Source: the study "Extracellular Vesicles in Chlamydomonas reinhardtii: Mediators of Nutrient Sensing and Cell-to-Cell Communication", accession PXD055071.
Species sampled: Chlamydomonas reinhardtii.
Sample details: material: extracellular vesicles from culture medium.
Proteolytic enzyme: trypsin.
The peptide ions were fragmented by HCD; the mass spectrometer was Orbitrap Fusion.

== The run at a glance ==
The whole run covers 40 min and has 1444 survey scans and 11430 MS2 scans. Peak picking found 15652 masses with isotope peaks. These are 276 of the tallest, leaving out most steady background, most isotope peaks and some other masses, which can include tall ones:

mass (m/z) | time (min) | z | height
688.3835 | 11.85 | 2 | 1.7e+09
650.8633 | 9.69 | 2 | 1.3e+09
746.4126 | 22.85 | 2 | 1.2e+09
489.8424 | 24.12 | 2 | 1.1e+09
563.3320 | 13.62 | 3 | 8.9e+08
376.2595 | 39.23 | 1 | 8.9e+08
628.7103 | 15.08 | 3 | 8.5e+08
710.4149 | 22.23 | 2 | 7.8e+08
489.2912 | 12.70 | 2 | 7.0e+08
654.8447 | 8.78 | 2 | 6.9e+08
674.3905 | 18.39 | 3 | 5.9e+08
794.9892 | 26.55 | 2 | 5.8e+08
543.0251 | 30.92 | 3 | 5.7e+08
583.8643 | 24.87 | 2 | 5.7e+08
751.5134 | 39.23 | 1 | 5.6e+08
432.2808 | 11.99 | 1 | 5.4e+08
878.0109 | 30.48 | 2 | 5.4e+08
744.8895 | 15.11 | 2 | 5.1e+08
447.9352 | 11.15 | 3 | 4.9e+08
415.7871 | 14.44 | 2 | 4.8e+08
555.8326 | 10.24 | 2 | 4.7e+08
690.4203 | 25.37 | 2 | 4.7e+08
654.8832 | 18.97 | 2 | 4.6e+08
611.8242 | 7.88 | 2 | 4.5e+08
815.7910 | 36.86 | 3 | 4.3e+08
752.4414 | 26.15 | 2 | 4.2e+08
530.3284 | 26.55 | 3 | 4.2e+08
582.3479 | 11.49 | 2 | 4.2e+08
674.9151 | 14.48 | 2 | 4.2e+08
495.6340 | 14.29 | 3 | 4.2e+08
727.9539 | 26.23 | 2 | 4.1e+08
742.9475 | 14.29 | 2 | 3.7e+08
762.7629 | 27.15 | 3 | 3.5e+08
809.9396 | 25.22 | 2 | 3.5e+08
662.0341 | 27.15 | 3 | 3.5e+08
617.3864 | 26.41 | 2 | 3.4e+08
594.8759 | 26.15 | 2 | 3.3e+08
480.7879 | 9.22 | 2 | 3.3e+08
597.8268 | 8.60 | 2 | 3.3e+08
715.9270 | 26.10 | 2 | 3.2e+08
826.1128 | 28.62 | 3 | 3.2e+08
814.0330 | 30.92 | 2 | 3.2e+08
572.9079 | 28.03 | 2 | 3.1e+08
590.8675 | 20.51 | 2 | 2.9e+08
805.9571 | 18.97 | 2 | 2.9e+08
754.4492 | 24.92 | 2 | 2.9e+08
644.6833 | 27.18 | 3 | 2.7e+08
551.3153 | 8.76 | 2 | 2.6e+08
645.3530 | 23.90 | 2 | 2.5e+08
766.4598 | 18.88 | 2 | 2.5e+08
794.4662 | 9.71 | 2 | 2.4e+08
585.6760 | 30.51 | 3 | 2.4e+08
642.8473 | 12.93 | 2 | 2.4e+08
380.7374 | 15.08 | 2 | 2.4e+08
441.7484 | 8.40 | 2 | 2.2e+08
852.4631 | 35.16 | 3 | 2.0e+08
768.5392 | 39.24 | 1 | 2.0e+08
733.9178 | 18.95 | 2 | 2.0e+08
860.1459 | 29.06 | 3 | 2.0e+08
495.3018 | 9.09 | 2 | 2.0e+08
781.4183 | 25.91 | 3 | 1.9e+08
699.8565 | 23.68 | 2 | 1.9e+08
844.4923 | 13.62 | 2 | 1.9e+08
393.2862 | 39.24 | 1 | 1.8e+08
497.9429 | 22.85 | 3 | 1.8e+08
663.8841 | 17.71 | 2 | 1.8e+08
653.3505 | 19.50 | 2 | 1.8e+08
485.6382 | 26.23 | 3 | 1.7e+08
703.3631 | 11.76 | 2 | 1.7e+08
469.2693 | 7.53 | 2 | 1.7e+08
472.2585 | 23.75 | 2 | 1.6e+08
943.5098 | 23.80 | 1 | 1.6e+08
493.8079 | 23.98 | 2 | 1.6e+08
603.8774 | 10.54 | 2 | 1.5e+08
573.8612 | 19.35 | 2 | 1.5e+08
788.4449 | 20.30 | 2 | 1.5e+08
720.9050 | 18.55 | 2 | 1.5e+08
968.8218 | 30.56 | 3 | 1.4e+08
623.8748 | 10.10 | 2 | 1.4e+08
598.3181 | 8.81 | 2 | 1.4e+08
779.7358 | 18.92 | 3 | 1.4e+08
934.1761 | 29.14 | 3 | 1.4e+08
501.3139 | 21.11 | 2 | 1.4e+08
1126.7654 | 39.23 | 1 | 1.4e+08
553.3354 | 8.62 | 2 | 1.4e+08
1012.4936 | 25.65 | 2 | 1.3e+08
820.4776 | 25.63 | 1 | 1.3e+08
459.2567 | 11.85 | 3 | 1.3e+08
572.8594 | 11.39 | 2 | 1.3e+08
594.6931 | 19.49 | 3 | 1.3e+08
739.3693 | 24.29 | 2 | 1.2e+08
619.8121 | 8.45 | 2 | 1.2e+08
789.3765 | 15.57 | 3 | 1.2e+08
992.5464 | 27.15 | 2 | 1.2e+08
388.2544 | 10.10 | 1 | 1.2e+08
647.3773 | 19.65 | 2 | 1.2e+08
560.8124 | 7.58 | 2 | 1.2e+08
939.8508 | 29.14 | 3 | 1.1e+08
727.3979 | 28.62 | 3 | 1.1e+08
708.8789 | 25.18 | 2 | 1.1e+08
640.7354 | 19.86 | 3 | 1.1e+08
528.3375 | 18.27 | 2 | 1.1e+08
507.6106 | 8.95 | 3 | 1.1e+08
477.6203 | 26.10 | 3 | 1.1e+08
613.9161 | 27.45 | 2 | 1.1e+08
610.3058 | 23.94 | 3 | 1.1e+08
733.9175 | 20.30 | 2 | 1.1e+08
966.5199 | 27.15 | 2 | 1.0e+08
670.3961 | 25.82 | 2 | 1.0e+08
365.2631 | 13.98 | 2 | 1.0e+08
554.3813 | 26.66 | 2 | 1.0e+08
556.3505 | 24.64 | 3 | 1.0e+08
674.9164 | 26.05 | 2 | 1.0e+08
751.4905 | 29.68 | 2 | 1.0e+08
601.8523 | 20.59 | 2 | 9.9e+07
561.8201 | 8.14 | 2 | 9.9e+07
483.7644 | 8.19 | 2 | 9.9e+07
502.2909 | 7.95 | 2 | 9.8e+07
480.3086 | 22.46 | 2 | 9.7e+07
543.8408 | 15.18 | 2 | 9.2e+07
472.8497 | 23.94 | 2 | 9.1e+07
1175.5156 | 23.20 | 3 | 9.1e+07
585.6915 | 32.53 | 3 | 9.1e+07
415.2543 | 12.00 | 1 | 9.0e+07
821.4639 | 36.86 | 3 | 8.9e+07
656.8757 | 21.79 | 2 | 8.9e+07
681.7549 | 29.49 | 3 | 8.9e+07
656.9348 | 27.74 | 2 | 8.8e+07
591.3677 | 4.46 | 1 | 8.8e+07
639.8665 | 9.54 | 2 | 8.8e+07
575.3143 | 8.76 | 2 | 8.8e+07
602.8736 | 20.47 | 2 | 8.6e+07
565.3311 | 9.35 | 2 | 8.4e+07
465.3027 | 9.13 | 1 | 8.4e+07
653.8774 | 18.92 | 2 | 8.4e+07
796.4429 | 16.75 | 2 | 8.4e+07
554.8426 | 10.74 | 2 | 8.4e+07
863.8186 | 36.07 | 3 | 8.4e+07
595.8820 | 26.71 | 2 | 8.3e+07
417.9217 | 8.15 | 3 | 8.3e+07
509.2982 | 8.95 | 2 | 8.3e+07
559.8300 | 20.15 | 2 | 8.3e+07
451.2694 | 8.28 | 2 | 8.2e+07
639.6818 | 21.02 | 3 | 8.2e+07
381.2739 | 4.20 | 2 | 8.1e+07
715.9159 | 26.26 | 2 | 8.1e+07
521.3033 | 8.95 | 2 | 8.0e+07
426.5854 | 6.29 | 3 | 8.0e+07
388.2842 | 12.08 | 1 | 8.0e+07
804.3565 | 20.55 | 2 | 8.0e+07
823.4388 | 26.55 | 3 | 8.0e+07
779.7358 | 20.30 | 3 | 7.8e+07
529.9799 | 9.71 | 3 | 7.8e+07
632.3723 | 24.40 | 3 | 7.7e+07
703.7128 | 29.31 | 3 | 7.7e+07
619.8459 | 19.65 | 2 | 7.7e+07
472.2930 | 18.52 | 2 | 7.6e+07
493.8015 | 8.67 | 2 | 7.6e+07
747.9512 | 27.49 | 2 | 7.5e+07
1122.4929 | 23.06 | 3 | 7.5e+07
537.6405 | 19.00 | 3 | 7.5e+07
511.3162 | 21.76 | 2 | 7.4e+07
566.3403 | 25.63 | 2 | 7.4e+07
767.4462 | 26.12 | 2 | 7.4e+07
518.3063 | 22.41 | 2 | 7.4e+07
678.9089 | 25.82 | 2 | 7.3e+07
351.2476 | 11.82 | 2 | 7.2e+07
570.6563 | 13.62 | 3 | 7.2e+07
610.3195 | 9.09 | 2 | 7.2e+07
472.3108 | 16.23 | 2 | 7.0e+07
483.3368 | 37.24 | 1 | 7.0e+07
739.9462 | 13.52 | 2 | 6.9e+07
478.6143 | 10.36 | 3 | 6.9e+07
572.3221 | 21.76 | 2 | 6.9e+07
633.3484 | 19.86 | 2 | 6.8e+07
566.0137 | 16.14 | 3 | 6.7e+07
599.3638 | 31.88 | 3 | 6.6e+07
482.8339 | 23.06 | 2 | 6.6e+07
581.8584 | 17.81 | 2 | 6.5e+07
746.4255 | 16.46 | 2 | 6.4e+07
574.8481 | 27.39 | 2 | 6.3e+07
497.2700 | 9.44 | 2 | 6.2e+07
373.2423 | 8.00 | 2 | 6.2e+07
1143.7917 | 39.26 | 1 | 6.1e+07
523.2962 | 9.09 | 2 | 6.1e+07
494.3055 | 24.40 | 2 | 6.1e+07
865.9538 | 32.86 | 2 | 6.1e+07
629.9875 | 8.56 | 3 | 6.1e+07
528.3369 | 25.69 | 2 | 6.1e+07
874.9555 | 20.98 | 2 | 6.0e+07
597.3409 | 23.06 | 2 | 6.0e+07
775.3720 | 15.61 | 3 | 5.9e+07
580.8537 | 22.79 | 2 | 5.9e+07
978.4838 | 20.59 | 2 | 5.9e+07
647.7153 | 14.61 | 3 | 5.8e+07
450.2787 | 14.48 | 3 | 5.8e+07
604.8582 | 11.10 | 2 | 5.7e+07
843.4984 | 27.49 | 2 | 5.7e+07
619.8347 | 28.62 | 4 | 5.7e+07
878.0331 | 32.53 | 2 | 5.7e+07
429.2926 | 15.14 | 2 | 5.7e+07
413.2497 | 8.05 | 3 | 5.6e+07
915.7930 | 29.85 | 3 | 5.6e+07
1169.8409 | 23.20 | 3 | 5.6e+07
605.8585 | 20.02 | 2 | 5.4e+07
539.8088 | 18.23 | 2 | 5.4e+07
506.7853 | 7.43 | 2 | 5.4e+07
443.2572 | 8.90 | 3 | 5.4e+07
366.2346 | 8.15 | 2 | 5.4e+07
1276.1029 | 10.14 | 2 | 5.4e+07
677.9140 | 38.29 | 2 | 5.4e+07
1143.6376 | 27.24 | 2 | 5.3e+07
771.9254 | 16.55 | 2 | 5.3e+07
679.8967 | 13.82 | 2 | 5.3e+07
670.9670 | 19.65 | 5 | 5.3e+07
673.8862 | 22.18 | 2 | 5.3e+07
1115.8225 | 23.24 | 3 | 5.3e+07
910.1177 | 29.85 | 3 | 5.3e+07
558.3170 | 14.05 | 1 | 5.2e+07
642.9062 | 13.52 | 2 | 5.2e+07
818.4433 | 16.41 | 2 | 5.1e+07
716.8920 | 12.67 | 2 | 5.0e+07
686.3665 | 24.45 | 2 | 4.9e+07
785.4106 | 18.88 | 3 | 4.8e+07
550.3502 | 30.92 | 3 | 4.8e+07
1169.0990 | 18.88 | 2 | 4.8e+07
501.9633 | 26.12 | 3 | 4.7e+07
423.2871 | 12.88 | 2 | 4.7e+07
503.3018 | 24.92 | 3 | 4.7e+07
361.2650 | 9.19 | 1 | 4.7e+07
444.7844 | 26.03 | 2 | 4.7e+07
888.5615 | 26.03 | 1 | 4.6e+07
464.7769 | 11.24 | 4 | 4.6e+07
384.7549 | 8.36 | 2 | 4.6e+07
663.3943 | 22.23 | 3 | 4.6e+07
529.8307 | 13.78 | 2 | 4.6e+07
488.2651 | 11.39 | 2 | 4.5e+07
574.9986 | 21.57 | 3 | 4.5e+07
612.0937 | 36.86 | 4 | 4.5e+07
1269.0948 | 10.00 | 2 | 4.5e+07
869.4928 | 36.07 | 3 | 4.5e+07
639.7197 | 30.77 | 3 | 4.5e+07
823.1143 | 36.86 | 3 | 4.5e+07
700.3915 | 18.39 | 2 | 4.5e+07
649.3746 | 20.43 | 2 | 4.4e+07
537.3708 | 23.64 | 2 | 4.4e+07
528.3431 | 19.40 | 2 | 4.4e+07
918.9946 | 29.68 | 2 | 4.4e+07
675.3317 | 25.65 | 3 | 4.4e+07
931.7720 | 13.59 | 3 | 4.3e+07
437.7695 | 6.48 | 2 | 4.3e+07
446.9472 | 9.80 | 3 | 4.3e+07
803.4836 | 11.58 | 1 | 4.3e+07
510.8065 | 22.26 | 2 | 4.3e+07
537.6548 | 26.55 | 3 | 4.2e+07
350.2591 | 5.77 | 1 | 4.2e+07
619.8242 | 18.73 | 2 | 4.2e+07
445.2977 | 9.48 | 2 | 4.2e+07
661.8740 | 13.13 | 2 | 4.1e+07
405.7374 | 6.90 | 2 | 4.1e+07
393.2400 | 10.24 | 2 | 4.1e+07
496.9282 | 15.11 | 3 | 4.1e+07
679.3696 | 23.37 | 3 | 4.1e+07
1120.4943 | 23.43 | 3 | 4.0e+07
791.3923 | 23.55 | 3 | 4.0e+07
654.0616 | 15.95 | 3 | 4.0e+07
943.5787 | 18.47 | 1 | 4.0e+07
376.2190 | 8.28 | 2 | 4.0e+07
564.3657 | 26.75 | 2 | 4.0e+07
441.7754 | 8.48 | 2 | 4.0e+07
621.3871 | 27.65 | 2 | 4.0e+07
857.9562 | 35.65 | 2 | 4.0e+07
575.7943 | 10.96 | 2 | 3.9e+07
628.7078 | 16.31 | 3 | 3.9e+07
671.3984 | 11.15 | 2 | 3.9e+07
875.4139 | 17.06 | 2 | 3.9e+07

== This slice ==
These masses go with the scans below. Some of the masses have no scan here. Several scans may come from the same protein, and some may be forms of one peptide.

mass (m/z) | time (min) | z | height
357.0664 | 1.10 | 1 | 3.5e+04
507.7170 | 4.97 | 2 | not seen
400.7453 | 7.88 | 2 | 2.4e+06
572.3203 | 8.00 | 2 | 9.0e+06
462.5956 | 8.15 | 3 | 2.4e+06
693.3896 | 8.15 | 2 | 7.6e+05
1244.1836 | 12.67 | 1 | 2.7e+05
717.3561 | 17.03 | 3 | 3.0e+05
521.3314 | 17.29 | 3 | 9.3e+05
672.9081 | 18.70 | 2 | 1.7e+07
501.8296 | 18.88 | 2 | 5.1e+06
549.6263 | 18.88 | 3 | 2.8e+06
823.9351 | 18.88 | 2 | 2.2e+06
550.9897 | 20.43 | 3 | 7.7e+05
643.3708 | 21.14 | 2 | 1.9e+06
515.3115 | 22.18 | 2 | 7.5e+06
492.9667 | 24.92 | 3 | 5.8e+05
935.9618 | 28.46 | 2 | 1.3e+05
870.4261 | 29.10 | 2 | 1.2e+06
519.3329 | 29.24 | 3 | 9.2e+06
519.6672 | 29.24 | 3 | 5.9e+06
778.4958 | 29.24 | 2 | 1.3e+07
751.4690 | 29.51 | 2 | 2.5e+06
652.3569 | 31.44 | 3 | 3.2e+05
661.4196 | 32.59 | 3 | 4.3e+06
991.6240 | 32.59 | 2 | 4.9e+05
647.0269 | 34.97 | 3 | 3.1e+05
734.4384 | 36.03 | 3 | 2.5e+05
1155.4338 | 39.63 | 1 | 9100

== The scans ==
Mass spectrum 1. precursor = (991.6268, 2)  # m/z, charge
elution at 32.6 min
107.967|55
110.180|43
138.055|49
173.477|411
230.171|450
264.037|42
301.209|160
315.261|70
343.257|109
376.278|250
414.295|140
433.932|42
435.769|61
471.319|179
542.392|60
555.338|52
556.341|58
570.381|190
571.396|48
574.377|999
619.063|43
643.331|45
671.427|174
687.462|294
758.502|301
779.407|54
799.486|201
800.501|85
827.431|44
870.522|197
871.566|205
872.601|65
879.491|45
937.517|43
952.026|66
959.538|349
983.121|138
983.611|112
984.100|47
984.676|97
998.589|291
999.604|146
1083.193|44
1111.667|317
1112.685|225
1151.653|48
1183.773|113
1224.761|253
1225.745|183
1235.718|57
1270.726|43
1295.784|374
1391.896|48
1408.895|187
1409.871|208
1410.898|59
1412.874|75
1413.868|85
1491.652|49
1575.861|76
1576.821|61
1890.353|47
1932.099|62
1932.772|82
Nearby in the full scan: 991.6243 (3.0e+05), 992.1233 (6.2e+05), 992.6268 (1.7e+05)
Interpreted peaks:
cleaved tag	230.171
b1	301.209
y1	376.278
b2	414.295
b3	471.319
a4	542.392
b4	570.381
y3	574.377
b5	671.427
y4	687.462
y5	758.502
b6	799.486
b7	870.522
y6	871.566
prec-17^2	983.121
y7	984.676
b8	998.589
b9	1111.667
y9	1183.773
b10	1224.761
b11	1295.784
b12	1408.895
y11	1412.874
y11 13C	1413.868
Top candidate: (+229.16)-ALGVTQAQLLALPTK(+229.16), 99%
From: FAS1 domain-containing protein (CHLRE_06g278170v5, A0A2K3DP33)

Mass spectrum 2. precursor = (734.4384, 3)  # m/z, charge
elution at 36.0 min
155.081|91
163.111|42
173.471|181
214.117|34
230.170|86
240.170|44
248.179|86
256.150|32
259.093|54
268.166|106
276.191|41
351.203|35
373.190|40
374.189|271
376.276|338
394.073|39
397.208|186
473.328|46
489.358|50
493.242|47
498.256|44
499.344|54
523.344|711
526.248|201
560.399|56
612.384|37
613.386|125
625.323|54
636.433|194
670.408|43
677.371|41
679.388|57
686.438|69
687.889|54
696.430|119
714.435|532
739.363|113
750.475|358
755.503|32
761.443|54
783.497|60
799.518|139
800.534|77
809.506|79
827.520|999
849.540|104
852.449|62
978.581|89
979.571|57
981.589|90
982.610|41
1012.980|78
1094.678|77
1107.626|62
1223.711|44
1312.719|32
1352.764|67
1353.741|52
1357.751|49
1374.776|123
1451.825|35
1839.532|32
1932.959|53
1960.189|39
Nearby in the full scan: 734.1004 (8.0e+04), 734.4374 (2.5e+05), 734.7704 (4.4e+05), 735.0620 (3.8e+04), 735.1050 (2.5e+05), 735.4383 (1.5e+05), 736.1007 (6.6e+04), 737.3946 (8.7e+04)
Interpreted peaks:
PG internal	155.081
VN internal	214.117
cleaved tag	230.170
EE internal	259.093
IPG internal	268.166
y1	376.276
PGIE internal	397.208
b3	499.344
y2	523.344
PGIEE internal	526.248
b4	613.386
PGIEEV internal	625.323
y3	636.433
y10-17^2	679.388
a5	686.438
y10^2	687.889
b5-18	696.430
b5	714.435
y4	750.475
b6-18	809.506
b6	827.520
y5	849.540
y6	978.581
b8	981.589
b9	1094.678
y7	1107.626
b10	1223.711
b11	1352.764
y10-17	1357.751
y10	1374.776
b12	1451.825
Top candidate: (+229.16)-LGVNTIPGIEEVNIFK(+229.16), 99%
From: Nascent polypeptide-associated complex subunit beta (CHLRE_03g213537v5, A8JBX6)

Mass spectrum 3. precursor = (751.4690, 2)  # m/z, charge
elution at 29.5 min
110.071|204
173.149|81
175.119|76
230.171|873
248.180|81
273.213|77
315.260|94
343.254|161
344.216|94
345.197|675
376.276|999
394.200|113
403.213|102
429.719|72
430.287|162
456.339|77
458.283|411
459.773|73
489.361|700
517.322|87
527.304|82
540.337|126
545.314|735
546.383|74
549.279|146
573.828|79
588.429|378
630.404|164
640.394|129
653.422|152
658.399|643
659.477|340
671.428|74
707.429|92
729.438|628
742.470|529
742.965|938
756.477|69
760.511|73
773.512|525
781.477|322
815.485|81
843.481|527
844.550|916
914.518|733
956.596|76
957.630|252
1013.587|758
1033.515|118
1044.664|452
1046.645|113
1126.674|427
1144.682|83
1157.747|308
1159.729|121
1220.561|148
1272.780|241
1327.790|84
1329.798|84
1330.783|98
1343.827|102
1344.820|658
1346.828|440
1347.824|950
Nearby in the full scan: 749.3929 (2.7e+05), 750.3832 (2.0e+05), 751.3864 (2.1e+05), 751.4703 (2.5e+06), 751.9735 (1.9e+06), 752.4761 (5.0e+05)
Interpreted peaks:
cleaved tag	230.171
b1	345.197
y1	376.276
a2	430.287
b2	458.283
y2	489.361
a3	517.322
b3-18	527.304
b3	545.314
y3	588.429
a4	630.404
b4-18	640.394
b4	658.399
b5	729.438
prec-18^2	742.470
prec-17^2	742.965
y5-17	756.477
y5	773.512
a6	815.485
b6	843.481
y6	844.550
b7	914.518
y7	957.630
b8	1013.587
y8	1044.664
b9	1126.674
y9	1157.747
Top candidate: (+229.16)-DLSIANAVLK(+229.16), 99%
From: FAS1 domain-containing protein (CHLRE_06g278170v5, A0A2K3DP33)
Probably mixed in: (+229.16)-ILSQATLGLK(+229.16) [z=2] - b2 456.339, y3 546.383, b4 671.428, y5 760.511, b7 956.596, y8 1046.645, y9 1159.729

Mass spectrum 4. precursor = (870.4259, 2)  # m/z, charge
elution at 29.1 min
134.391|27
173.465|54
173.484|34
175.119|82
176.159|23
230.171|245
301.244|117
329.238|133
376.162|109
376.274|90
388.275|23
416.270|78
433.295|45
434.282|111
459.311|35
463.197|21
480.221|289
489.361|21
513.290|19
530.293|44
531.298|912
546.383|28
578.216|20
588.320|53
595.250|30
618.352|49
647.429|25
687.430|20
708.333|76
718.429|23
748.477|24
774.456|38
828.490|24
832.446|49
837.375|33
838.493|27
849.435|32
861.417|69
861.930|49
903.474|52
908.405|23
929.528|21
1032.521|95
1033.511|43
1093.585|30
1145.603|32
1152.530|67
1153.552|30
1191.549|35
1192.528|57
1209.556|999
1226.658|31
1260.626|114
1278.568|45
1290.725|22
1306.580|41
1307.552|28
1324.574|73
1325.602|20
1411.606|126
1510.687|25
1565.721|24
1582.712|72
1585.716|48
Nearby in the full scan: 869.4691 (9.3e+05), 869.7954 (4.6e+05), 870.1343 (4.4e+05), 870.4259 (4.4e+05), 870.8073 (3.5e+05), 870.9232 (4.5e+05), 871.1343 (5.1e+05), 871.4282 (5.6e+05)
Interpreted peaks: no assignments
Top candidate: no peptide assigned

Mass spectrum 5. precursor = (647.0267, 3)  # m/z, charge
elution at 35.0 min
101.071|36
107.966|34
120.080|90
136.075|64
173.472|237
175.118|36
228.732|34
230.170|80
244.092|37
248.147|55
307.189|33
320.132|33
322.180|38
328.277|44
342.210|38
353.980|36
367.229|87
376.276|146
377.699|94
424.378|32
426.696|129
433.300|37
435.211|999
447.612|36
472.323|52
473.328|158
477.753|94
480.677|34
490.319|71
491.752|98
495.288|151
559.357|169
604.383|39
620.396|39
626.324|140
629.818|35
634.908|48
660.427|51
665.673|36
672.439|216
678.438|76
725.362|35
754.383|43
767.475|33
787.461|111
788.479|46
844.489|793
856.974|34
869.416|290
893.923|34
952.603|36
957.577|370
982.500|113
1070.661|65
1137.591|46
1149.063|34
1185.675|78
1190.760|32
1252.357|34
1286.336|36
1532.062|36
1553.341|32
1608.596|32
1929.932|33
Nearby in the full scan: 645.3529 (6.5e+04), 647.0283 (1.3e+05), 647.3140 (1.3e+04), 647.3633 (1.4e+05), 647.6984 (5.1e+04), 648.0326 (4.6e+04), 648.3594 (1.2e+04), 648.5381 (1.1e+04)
Interpreted peaks:
Imm-Q	101.071
y1	175.118
cleaved tag	230.170
QD internal	244.092
b2^2	248.147
y3-17	342.210
b1	367.229
b4^2	377.699
b5-17^2	426.696
b5^2	435.211
y4	472.323
b6^2	491.752
b2	495.288
y5	559.357
b3	626.324
y6	672.439
b11-18^2	725.362
b4	754.383
y7	787.461
y8	844.489
b5	869.416
y9	957.577
b6	982.500
y10	1070.661
y11	1185.675
Top candidate: (+229.16)-HQMQDLIGDLSLLAR, 99%
From: UDP-3-O-acyl-N-acetylglucosamine deacetylase (CHLRE_16g653350v5, A0A2K3CSZ9)

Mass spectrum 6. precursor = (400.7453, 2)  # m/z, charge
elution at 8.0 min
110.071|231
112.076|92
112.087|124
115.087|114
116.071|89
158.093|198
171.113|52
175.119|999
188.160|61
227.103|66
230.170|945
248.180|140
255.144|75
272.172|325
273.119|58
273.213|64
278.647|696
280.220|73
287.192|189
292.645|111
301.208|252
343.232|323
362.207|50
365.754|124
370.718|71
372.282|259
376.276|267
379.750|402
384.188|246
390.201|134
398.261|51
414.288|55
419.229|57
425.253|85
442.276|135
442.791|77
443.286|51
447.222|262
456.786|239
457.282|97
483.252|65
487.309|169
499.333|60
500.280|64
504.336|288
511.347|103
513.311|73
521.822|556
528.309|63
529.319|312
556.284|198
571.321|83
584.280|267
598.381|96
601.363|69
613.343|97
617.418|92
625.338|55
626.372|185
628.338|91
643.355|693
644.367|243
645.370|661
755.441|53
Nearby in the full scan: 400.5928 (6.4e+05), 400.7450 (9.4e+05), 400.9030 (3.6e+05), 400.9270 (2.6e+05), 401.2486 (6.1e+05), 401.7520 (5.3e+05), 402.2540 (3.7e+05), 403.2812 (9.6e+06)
Interpreted peaks: no assignments
Top candidate: unknown

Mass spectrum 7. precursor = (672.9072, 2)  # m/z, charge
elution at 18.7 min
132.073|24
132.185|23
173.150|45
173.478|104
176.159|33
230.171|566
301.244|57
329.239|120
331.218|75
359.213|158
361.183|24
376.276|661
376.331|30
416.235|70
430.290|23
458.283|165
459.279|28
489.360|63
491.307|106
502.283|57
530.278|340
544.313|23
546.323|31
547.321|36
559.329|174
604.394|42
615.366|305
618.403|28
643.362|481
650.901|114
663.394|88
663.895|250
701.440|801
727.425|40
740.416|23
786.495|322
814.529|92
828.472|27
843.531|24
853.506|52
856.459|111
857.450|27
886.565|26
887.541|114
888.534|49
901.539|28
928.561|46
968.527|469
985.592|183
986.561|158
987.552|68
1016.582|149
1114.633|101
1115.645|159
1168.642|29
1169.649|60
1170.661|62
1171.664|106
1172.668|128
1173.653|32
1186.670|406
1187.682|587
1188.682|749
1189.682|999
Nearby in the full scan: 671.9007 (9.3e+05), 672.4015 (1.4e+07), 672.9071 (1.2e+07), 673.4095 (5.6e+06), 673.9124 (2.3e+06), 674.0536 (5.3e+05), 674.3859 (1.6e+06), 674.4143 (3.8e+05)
Interpreted peaks:
cleaved tag	230.171
a1	331.218
b1	359.213
y1	376.276
b2	416.235
y2	491.307
a3	502.283
b3	530.278
y3	604.394
a4	615.366
b4	643.362
prec-18^2	663.394
prec-17^2	663.895
y4	701.440
b5	740.416
y5	814.529
b6	853.506
y6	928.561
b7	968.527
y7	985.592
Top candidate: (+229.16)-EGNLPLDK(+229.16) selected as M+1, 85%
From: VWFA domain-containing protein (CHLRE_08g364300v5, A0A2K3DGS4)
Probably mixed in: (+229.16)-VETPAELK(+229.16) [z=2] - b2 458.283, y2 489.360, b3 559.329, y3 618.403, b5 727.425, y5 786.495, b6 856.459, y6 887.541, y7 1016.582

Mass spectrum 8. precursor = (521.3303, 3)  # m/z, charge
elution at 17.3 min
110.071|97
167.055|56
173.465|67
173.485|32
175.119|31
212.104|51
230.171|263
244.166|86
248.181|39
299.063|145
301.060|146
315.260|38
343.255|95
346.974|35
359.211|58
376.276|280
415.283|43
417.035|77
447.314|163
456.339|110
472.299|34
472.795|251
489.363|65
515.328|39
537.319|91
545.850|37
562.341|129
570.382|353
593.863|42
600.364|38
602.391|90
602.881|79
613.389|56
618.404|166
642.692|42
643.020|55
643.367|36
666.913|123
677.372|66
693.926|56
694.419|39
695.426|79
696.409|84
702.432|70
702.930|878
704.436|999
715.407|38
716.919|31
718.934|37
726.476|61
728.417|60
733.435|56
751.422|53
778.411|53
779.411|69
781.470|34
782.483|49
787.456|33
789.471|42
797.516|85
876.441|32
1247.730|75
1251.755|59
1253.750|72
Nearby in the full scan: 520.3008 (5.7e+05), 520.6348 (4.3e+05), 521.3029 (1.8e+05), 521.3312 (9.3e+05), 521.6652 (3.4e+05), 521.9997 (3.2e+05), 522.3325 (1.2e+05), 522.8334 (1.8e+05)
Interpreted peaks:
cleaved tag	230.171
b1	359.211
y1	376.276
b3^2	415.283
b2	472.299
b4^2	472.795
y2	489.363
prec-18^3	515.328
b5^2	537.319
y5^2	545.850
b6^2	593.863
y6^2	602.391
y3	618.404
y4	733.435
Top candidate: (+229.16)-ELK(+229.16)DEIK(+229.16), 90%
From: CBM20 domain-containing protein (CHLRE_17g719900v5, A0A2K3CQ83)

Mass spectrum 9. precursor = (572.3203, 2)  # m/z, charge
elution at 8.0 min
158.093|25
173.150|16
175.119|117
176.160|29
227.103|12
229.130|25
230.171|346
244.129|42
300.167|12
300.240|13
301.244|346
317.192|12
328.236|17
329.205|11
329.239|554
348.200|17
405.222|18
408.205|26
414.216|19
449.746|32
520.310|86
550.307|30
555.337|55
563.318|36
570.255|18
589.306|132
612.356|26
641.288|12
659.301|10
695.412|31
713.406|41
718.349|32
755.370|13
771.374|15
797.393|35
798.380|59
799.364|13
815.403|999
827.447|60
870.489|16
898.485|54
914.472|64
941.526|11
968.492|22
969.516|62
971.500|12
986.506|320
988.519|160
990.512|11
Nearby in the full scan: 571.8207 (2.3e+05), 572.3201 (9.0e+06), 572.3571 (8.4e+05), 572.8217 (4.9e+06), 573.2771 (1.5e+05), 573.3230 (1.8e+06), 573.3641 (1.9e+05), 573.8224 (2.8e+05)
Interpreted peaks:
y1-17	158.093
y1	175.119
PE internal	227.103
y2-17	229.130
cleaved tag	230.171
y3-17	300.167
a1	301.244
y3	317.192
b1	329.239
y8^2	408.205
b3	555.337
prec-18^2	563.318
PEGTNA internal	570.255
y6	589.306
b4	612.356
b5	713.406
y7	718.349
y8-18	797.393
y8-17	798.380
y8	815.403
b6	827.447
a7	870.489
b7	898.485
a8	941.526
b8	969.516
Top candidate: (+229.16)-VPEGTNAAR, 99%
From: UDP-3-O-acyl-N-acetylglucosamine deacetylase (CHLRE_16g653350v5, A0A2K3CSZ9)

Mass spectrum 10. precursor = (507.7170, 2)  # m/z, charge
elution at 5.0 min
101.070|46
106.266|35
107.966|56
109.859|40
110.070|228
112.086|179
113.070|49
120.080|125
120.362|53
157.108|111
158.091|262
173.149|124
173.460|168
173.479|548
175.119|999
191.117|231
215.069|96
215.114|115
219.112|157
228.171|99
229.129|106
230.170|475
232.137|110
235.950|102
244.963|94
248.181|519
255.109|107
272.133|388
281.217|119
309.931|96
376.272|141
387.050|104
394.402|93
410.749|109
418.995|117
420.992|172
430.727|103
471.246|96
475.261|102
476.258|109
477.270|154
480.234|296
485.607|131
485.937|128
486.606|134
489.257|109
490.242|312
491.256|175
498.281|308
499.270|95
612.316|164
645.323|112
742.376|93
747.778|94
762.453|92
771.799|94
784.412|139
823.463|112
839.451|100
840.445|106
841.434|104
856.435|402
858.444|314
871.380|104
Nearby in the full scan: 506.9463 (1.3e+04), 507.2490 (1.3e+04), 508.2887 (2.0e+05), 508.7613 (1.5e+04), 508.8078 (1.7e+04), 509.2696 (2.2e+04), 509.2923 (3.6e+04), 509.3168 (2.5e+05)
Interpreted peaks: no assignments
Top candidate: none found

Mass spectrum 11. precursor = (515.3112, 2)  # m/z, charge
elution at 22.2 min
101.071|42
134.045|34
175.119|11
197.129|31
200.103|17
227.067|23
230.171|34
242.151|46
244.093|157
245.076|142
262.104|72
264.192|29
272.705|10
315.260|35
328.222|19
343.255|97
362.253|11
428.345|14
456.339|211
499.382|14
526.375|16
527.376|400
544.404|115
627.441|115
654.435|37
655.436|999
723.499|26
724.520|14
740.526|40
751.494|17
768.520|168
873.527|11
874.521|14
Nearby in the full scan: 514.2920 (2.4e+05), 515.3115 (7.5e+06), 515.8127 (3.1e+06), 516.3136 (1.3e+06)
Interpreted peaks:
Imm-Q	101.071
y1	134.045
AQ internal	200.103
cleaved tag	230.171
QI internal	242.151
y2-18	244.093
y2-17	245.076
y2	262.104
a1	315.260
b1	343.255
a2	428.345
b2	456.339
a3	499.382
b3	527.376
a4	627.441
b4	655.436
a5	740.526
b5-17	751.494
b5	768.520
Top candidate: (+229.16)-IIAQIQD, 99%
From: YdbS-like PH domain-containing protein (CHLRE_01g025350v5, A0A2K3E6F2)

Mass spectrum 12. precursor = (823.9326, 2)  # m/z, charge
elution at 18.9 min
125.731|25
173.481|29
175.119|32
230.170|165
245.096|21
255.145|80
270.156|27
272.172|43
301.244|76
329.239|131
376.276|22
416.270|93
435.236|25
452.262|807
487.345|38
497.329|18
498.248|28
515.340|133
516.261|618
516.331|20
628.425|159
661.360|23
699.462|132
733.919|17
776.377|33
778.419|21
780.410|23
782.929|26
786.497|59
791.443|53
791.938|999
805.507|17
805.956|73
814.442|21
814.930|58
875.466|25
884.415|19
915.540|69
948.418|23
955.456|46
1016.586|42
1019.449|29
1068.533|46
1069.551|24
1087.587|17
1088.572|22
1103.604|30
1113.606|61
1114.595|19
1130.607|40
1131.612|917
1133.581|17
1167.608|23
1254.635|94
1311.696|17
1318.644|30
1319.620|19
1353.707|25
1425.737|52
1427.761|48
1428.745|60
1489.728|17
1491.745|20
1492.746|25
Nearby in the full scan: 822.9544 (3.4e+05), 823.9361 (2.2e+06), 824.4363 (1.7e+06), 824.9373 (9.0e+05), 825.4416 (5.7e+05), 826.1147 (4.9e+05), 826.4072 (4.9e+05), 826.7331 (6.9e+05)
Interpreted peaks:
y1	175.119
cleaved tag	230.170
PM(+15.99) internal	245.096
y2-17	255.145
y2	272.172
a1	301.244
b1	329.239
b2	416.270
y4-64	452.262
a3	487.345
b3-18	497.329
y4-18	498.248
b3	515.340
y4	516.261
b4	628.425
b5	699.462
b6	786.497
prec-64^2	791.938
prec-18^2	814.930
y8-64	884.415
b7	915.540
y8	948.418
y9-64	955.456
b8	1016.586
y9	1019.449
y10-64	1068.533
b9-18	1113.606
b9	1131.612
y11-64	1167.608
y12-64	1254.635
b11-64	1311.696
y12	1318.644
Top candidate: (+229.16)-VSVLASETDPM(+15.99)PR, 99%
From: YdbS-like PH domain-containing protein (CHLRE_01g025350v5, A0A2K3E6F2)

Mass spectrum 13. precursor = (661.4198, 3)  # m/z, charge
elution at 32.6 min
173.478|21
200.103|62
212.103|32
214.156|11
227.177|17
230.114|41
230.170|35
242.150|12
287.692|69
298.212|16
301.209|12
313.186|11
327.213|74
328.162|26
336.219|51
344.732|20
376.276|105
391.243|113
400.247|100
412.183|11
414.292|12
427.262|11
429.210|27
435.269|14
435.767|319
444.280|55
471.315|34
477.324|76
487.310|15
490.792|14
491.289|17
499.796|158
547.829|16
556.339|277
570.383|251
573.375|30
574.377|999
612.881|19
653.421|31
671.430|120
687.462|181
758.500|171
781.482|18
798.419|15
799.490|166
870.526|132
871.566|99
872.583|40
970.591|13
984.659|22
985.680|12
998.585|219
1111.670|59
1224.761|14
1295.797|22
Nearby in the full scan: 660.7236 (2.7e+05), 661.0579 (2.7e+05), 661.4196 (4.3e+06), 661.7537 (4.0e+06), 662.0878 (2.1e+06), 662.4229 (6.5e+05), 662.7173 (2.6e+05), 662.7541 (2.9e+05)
Same neutral mass as scan 1, in a different charge state and at about the same time. Recurring here: that scan's b9, b10, b11, y1, y3, y4, y5 and y7.
Interpreted peaks:
QA internal	200.103
TQ-18 internal	212.103
QL-28 internal	214.156
LL internal	227.177
TQ internal	230.114
cleaved tag	230.170
QL internal	242.150
y3^2	287.692
LLA internal	298.212
b1	301.209
AQL internal	313.186
QAQ internal	328.162
y1	376.276
b2	414.292
TQAQ internal	429.210
b3	471.315
y2	477.324
b4	570.383
y3	574.377
b5-18	653.421
b5	671.430
y4	687.462
y5	758.500
b6-18	781.482
b6	799.490
b7	870.526
a8	970.591
y7	984.659
b8	998.585
b9	1111.670
b10	1224.761
b11	1295.797
Top candidate: (+229.16)-ALGVTQAQLLALPTK(+229.16), 99%
From: FAS1 domain-containing protein (CHLRE_06g278170v5, A0A2K3DP33)

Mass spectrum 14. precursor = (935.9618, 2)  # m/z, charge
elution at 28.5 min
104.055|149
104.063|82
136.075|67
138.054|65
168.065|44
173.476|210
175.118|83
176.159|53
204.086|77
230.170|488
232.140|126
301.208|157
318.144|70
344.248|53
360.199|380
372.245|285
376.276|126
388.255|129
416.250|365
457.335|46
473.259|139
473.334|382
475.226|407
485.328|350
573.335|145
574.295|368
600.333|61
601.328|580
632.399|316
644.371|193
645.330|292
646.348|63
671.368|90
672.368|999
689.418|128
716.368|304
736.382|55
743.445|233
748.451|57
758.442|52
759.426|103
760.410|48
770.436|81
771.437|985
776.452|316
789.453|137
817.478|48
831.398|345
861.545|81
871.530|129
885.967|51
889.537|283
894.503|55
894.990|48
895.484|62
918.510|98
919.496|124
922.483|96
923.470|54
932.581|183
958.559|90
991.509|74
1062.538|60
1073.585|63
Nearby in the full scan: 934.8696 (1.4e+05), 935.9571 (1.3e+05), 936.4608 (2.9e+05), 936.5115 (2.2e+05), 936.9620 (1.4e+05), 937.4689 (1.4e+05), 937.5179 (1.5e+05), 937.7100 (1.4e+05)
Interpreted peaks:
y1	175.118
cleaved tag	230.170
y2	232.140
b1	301.208
a2	344.248
y4	360.199
b2	372.245
a3	457.335
y5	475.226
b3	485.328
y6	574.295
b4	632.399
y7	645.330
b5	689.418
y8	716.368
a6	748.451
b6-18	758.442
b6	776.452
y9	831.398
a7	861.545
b7-18	871.530
b7	889.537
Top candidate: (+229.16)-AALFGSIC(+47.98)DAAVDGAGR, 90%
From: BTB domain-containing protein (CHLRE_03g174200v5, A0A2K3DX97)

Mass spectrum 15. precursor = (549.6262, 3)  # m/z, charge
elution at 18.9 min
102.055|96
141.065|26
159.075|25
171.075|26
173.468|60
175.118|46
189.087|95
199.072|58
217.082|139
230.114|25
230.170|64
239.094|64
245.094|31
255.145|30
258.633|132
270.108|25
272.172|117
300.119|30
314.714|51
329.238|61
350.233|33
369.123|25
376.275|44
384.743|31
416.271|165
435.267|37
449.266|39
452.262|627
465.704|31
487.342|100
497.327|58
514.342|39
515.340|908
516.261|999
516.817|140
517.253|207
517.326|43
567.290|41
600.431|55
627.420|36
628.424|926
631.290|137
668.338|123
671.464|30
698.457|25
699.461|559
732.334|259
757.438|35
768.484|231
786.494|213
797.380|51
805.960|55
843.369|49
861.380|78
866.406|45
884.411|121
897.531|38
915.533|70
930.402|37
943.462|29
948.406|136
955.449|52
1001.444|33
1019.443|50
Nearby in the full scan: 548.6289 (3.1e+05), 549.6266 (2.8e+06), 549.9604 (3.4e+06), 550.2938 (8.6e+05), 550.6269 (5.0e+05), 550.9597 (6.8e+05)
The same neutral mass as scan 12, at another charge and at about the same time. The peaks in common include scan 12's b5, b6, b7, y1, y2, y4, y8 and y9.
Interpreted peaks:
Imm-E	102.055
AS-18 internal	141.065
AS internal	159.075
y1	175.118
SE-28 internal	189.087
SE-18 internal	199.072
SE internal	217.082
cleaved tag	230.170
PM(+15.99) internal	245.094
y2-17	255.145
y4^2	258.633
y2	272.172
b1	329.238
b2	416.271
y4-64	452.262
y8-18^2	465.704
a3	487.342
b3-18	497.327
b3	515.340
y4	516.261
y5-64	567.290
a4	600.431
b4	628.424
y5	631.290
y6-64	668.338
a5	671.464
b5	699.461
y6	732.334
b6-18	768.484
b6	786.494
y7-64	797.380
y7-18	843.369
y7	861.380
y8-64	884.411
b7-18	897.531
b7	915.533
y8-18	930.402
y8	948.406
y9-64	955.449
y9-18	1001.444
y9	1019.443
Top candidate: (+229.16)-VSVLASETDPM(+15.99)PR, 99%
From: YdbS-like PH domain-containing protein (CHLRE_01g025350v5, A0A2K3E6F2)

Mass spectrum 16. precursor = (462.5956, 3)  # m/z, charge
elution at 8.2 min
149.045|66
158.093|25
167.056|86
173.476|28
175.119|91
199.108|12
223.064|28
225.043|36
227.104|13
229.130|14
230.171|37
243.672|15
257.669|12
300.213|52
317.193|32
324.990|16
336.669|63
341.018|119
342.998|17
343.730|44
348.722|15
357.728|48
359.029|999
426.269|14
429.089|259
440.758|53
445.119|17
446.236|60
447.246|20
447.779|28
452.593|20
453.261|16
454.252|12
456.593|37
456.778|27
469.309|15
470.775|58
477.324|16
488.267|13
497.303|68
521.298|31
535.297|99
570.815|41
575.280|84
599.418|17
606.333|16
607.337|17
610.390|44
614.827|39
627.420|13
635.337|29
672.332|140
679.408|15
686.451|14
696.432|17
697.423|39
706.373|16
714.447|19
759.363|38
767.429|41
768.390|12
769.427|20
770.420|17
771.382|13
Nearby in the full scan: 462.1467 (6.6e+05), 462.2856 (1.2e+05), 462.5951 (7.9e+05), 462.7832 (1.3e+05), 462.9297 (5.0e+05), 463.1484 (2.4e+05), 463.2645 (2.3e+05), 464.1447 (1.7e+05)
Interpreted peaks:
y1-17	158.093
y1	175.119
y2-17	229.130
cleaved tag	230.171
b3^2	257.669
y3	317.193
y6^2	336.669
b5-18^2	348.722
b5^2	357.728
b2-17	426.269
y4	446.236
prec-18^3	456.593
b7^2	470.775
b3-17	497.303
b8^2	535.297
b9^2	570.815
y5	575.280
a4	599.418
b10^2	606.333
b4-17	610.390
b4	627.420
y6	672.332
a5	686.451
b5-18	696.432
b5-17	697.423
b5	714.447
y7	759.363
Top candidate: (+229.16)-RGALSPEEAAR, 99%
From: YdbS-like PH domain-containing protein (CHLRE_01g025350v5, A0A2K3E6F2)

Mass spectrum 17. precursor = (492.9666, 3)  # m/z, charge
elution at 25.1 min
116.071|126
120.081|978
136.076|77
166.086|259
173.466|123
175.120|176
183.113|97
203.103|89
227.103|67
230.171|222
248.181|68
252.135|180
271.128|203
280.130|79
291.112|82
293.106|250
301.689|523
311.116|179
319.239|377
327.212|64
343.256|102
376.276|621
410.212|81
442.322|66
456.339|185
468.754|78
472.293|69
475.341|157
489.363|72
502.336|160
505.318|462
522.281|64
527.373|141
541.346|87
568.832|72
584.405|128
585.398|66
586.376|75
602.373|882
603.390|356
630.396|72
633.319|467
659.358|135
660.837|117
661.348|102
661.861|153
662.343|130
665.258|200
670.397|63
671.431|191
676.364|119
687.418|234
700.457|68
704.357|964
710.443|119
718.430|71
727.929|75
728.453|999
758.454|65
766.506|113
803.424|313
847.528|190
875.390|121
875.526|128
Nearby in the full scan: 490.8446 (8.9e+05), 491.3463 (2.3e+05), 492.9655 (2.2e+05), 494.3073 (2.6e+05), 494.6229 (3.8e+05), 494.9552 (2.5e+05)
Interpreted peaks:
Imm-F	120.081
PE internal	227.103
cleaved tag	230.171
y3^2	301.689
b1	343.256
y1	376.276
b2	456.339
y2	505.318
b3	527.373
b4	584.405
y3	602.373
b5	671.431
a6	700.457
b6-18	710.443
b6	728.453
a7	847.528
b7	875.526
Top candidate: (+229.16)-LIAGSGFPEK(+229.16), 99%
From: AP-1 complex subunit gamma (CHLRE_16g676650v5, A0A2K3CVC5)

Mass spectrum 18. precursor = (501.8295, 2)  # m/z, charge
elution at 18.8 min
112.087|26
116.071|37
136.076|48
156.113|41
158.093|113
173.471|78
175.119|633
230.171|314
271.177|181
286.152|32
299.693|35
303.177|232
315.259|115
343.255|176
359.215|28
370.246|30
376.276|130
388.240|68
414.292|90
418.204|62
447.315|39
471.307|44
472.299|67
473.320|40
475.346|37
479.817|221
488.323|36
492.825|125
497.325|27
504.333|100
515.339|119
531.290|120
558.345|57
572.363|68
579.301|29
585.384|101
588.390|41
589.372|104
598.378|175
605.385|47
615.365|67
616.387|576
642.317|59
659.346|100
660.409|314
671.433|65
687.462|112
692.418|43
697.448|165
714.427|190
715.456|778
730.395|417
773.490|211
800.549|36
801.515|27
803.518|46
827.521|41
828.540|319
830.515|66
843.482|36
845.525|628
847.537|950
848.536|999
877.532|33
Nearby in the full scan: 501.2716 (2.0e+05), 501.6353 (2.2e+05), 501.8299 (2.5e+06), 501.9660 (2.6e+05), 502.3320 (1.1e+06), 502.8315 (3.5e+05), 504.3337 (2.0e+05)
Interpreted peaks:
Imm-R-17	112.087
y1-17	158.093
y1	175.119
cleaved tag	230.171
y2-17	271.177
a1	315.259
b1	343.255
y3-17	370.246
b2	414.292
y4	488.323
prec-18^2	492.825
b3-18	497.325
b3	515.339
a4	588.390
y5	589.372
b4-18	598.378
b4	616.387
y6	660.409
a5	687.462
b5-18	697.448
b5	715.456
a6	800.549
b6	828.540
Top candidate: (+229.16)-LATTVLR, 99%
From: Uncharacterized protein (CHLRE_09g398250v5, A0A2K3DD14)

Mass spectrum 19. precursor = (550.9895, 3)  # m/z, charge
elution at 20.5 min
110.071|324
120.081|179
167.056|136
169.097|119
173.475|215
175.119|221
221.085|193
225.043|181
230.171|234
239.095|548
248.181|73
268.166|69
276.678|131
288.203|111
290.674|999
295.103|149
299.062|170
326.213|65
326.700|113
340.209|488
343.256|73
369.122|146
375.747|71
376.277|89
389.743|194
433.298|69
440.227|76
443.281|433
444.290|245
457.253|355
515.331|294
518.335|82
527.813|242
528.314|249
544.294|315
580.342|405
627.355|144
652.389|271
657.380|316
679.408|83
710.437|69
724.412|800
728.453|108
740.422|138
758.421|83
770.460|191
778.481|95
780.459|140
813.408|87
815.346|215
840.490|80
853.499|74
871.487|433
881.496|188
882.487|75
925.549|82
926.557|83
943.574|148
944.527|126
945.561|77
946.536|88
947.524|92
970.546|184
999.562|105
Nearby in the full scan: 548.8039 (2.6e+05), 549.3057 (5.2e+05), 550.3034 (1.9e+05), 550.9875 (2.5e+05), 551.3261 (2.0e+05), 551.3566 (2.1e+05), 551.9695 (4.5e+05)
Interpreted peaks:
Imm-H	110.071
y1	175.119
cleaved tag	230.171
y2	288.203
y6^2	326.700
y4	444.290
y5	515.331
b3	544.294
y6	652.389
b4	657.380
b5	770.460
y7	780.459
b6-18	853.499
y8	881.496
b7	999.562
Top candidate: (+229.16)-AQDLLTQHAGVLR, 99%
From: Heterogeneous nuclear ribonucleoprotein Q acidic domain-containing protein (CHLRE_10g437450v5, A0A2K3DAA3)
Probably mixed in: (+229.16)-AAAHVVFPAVPAGGR [z=3] - b3 443.281, y5 457.253, b4 580.342, y7 627.355, b5 679.408, y8 724.412, b6 778.481, b7 925.549, y10 970.546

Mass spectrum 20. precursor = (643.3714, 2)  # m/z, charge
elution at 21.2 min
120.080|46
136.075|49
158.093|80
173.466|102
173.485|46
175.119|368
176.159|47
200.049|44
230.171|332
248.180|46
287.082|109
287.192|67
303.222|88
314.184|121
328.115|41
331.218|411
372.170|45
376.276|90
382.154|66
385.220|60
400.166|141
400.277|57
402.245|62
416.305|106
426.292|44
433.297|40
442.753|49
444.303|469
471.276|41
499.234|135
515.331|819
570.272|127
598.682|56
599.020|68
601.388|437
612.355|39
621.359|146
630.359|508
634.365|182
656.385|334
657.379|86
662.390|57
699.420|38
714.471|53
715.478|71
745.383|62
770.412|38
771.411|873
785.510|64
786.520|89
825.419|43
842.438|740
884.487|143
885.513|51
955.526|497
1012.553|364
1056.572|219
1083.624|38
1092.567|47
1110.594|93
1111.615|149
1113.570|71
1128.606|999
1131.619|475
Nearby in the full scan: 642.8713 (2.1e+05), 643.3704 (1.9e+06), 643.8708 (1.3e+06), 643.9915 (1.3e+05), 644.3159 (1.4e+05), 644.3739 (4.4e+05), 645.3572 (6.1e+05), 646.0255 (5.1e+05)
Interpreted peaks:
y1-17	158.093
y1	175.119
cleaved tag	230.171
a1	303.222
y3-17	314.184
PDD internal	328.115
b1	331.218
y4-17	385.220
y4	402.245
a2	416.305
b2-18	426.292
b2	444.303
y5	515.331
y6	630.359
prec-18^2	634.365
b4	656.385
y7	745.383
b5	771.411
y8-17	825.419
y8	842.438
b6	884.487
b7	955.526
b8	1012.553
a9	1083.624
b9	1111.615
Top candidate: (+229.16)-TLPDDLAGVR, 99%
From: Glycoside hydrolase (CHLRE_03g171050v5, A0A2K3DX29)

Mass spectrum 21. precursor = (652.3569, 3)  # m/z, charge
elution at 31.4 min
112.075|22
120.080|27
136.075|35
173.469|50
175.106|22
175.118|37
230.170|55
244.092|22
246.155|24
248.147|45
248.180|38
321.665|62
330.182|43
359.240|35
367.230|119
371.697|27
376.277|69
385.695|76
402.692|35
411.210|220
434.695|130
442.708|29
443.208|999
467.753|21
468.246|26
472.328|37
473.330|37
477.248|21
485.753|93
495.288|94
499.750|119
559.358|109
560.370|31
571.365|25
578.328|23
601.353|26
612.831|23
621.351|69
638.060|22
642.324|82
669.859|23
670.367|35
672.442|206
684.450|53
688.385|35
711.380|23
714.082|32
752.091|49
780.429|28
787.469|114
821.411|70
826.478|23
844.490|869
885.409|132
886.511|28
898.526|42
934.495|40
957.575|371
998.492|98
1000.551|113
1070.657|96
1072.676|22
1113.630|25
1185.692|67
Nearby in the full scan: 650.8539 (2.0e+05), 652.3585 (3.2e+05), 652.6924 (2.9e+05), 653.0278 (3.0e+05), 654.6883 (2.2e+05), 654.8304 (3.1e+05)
Compared with scan 5, the neutral mass is about 15.99 Da heavier. Recurring here: that scan's y4, y5, y6, y7, y8, y9, y10 and y11. Shifted by that mass, divided by the ion's charge: scan 5's b3 to 642.324, b4^2 to 385.695, b5 to 885.409, b5^2 to 443.208, b6 to 998.492.
Interpreted peaks:
y1	175.118
cleaved tag	230.170
QD internal	244.092
y2	246.155
b2^2	248.147
b3^2	321.665
y3	359.240
b1	367.230
b4^2	385.695
b5-17^2	434.695
b5^2	443.208
y4	472.328
b2	495.288
b6^2	499.750
y5	559.358
b3-64	578.328
b3	642.324
y6	672.442
y7	787.469
b5-64	821.411
y8-18	826.478
y8	844.490
b5	885.409
b6-64	934.495
y9	957.575
b6	998.492
y10	1070.657
y11	1185.692
Top candidate: (+229.16)-HQM(+15.99)QDLIGDLSLLAR, 99%
From: UDP-3-O-acyl-N-acetylglucosamine deacetylase (CHLRE_16g653350v5, A0A2K3CSZ9)

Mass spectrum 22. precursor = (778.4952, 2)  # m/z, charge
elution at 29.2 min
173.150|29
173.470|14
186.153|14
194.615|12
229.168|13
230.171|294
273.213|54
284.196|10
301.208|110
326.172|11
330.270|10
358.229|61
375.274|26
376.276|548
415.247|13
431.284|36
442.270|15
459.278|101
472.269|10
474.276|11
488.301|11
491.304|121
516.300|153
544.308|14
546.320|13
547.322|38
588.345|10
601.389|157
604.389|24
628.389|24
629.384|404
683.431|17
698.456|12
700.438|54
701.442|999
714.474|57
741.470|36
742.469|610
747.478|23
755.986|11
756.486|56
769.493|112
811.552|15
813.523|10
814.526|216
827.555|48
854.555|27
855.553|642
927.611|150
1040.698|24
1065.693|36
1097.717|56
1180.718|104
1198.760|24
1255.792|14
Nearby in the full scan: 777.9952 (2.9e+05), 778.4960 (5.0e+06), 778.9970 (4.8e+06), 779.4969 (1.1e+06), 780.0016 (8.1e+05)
Interpreted peaks:
cleaved tag	230.171
a1	273.213
GII internal	284.196
b1	301.208
PID internal	326.172
b2	358.229
y1	376.276
a3	431.284
b3	459.278
y2-17	474.276
a4	488.301
y2	491.304
b4	516.300
a5	601.389
y3	604.389
b5	629.384
y4-18	683.431
y4	701.442
a6	714.474
b6	742.469
prec-18^2	769.493
y5	814.526
a7	827.555
b7	855.553
y6	927.611
y7	1040.698
b9	1065.693
y8	1097.717
b10	1180.718
y9	1198.760
y10	1255.792
Top candidate: (+229.16)-AGTGIIIPIDK(+229.16), 99%
From: FAS1 domain-containing protein (CHLRE_06g278170v5, A0A2K3DP33)

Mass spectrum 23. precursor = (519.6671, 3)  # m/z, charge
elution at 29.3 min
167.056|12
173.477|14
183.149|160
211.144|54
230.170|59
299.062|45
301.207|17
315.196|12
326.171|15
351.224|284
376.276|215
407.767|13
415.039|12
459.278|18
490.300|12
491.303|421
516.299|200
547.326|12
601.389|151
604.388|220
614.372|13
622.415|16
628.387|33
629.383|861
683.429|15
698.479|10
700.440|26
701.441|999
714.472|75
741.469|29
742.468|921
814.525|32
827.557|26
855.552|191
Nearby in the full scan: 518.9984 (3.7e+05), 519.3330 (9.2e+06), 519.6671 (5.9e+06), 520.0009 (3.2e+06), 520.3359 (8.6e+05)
Interpreted peaks:
IP-28 internal	183.149
IP internal	211.144
cleaved tag	230.170
b1	301.207
PID internal	326.171
y4^2	351.224
y1	376.276
y5^2	407.767
b3	459.278
y2	491.303
b4	516.299
a5	601.389
y3	604.388
b5	629.383
y4-18	683.429
y4	701.441
a6	714.472
b6	742.468
y5	814.525
a7	827.557
b7	855.552
Top candidate: (+229.16)-AGTGIIIPIDK(+229.16) selected as M+1, 99%
From: FAS1 domain-containing protein (CHLRE_06g278170v5, A0A2K3DP33)

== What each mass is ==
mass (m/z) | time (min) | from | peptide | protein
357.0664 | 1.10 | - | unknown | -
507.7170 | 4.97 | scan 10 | unknown | -
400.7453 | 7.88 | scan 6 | unknown | -
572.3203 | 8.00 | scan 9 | (+229.16)-VPEGTNAAR | UDP-3-O-acyl-N-acetylglucosamine deacetylase (A0A2K3CSZ9)
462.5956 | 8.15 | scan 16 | (+229.16)-RGALSPEEAAR | YdbS-like PH domain-containing protein (A0A2K3E6F2)
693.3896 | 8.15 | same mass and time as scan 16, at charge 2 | (+229.16)-RGALSPEEAAR | YdbS-like PH domain-containing protein (A0A2K3E6F2)
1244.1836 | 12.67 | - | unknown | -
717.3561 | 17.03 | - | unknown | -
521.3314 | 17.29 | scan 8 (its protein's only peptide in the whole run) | (+229.16)-ELK(+229.16)DEIK(+229.16) | CBM20 domain-containing protein (A0A2K3CQ83) (rests on one peptide)
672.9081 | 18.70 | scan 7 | (+229.16)-EGNLPLDK(+229.16) selected as M+1 | VWFA domain-containing protein (A0A2K3DGS4)
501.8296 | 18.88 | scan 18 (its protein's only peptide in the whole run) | (+229.16)-LATTVLR | Uncharacterized protein (A0A2K3DD14) (rests on one peptide)
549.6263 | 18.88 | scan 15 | (+229.16)-VSVLASETDPM(+15.99)PR | YdbS-like PH domain-containing protein (A0A2K3E6F2)
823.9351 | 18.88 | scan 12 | (+229.16)-VSVLASETDPM(+15.99)PR | YdbS-like PH domain-containing protein (A0A2K3E6F2)
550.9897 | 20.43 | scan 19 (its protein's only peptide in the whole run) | (+229.16)-AQDLLTQHAGVLR | Heterogeneous nuclear ribonucleoprotein Q acidic domain-containing protein (A0A2K3DAA3) (rests on one peptide)
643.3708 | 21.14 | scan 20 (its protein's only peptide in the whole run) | (+229.16)-TLPDDLAGVR | Glycoside hydrolase (A0A2K3DX29) (rests on one peptide)
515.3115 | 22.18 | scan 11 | (+229.16)-IIAQIQD | YdbS-like PH domain-containing protein (A0A2K3E6F2)
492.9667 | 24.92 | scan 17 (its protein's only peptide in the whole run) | (+229.16)-LIAGSGFPEK(+229.16) | AP-1 complex subunit gamma (A0A2K3CVC5) (rests on one peptide)
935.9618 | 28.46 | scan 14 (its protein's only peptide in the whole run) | (+229.16)-AALFGSIC(+47.98)DAAVDGAGR | BTB domain-containing protein (A0A2K3DX97) (rests on one peptide)
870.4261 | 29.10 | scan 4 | unknown | -
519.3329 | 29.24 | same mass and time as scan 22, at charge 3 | (+229.16)-AGTGIIIPIDK(+229.16) | FAS1 domain-containing protein (A0A2K3DP33)
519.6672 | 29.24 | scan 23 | (+229.16)-AGTGIIIPIDK(+229.16) selected as M+1 | FAS1 domain-containing protein (A0A2K3DP33)
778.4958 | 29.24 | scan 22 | (+229.16)-AGTGIIIPIDK(+229.16) | FAS1 domain-containing protein (A0A2K3DP33)
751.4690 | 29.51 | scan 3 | (+229.16)-DLSIANAVLK(+229.16) | FAS1 domain-containing protein (A0A2K3DP33)
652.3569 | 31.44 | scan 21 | (+229.16)-HQM(+15.99)QDLIGDLSLLAR | UDP-3-O-acyl-N-acetylglucosamine deacetylase (A0A2K3CSZ9)
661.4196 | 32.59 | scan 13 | (+229.16)-ALGVTQAQLLALPTK(+229.16) | FAS1 domain-containing protein (A0A2K3DP33)
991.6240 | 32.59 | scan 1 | (+229.16)-ALGVTQAQLLALPTK(+229.16) | FAS1 domain-containing protein (A0A2K3DP33)
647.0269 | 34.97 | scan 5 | (+229.16)-HQMQDLIGDLSLLAR | UDP-3-O-acyl-N-acetylglucosamine deacetylase (A0A2K3CSZ9)
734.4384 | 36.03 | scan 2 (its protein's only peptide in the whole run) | (+229.16)-LGVNTIPGIEEVNIFK(+229.16) | Nascent polypeptide-associated complex subunit beta (A8JBX6) (rests on one peptide)
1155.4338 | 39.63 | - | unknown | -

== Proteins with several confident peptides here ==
- Scans 1, 3, 13, 22 and 23: 3 peptides of FAS1 domain-containing protein (CHLRE_06g278170v5, A0A2K3DP33). These scans cover residues 65-74, 104-118 and 1283-1293 of its 1299 residues.
- Scans 5, 9 and 21: 2 peptides of UDP-3-O-acyl-N-acetylglucosamine deacetylase (CHLRE_16g653350v5, A0A2K3CSZ9). These scans cover residues 142-150 and 471-485 of its 609 residues.
- Scans 11, 12, 15 and 16: 3 peptides of YdbS-like PH domain-containing protein (CHLRE_01g025350v5, A0A2K3E6F2). These scans cover residues 133-143, 146-158 and 183-189 of its 189 residues.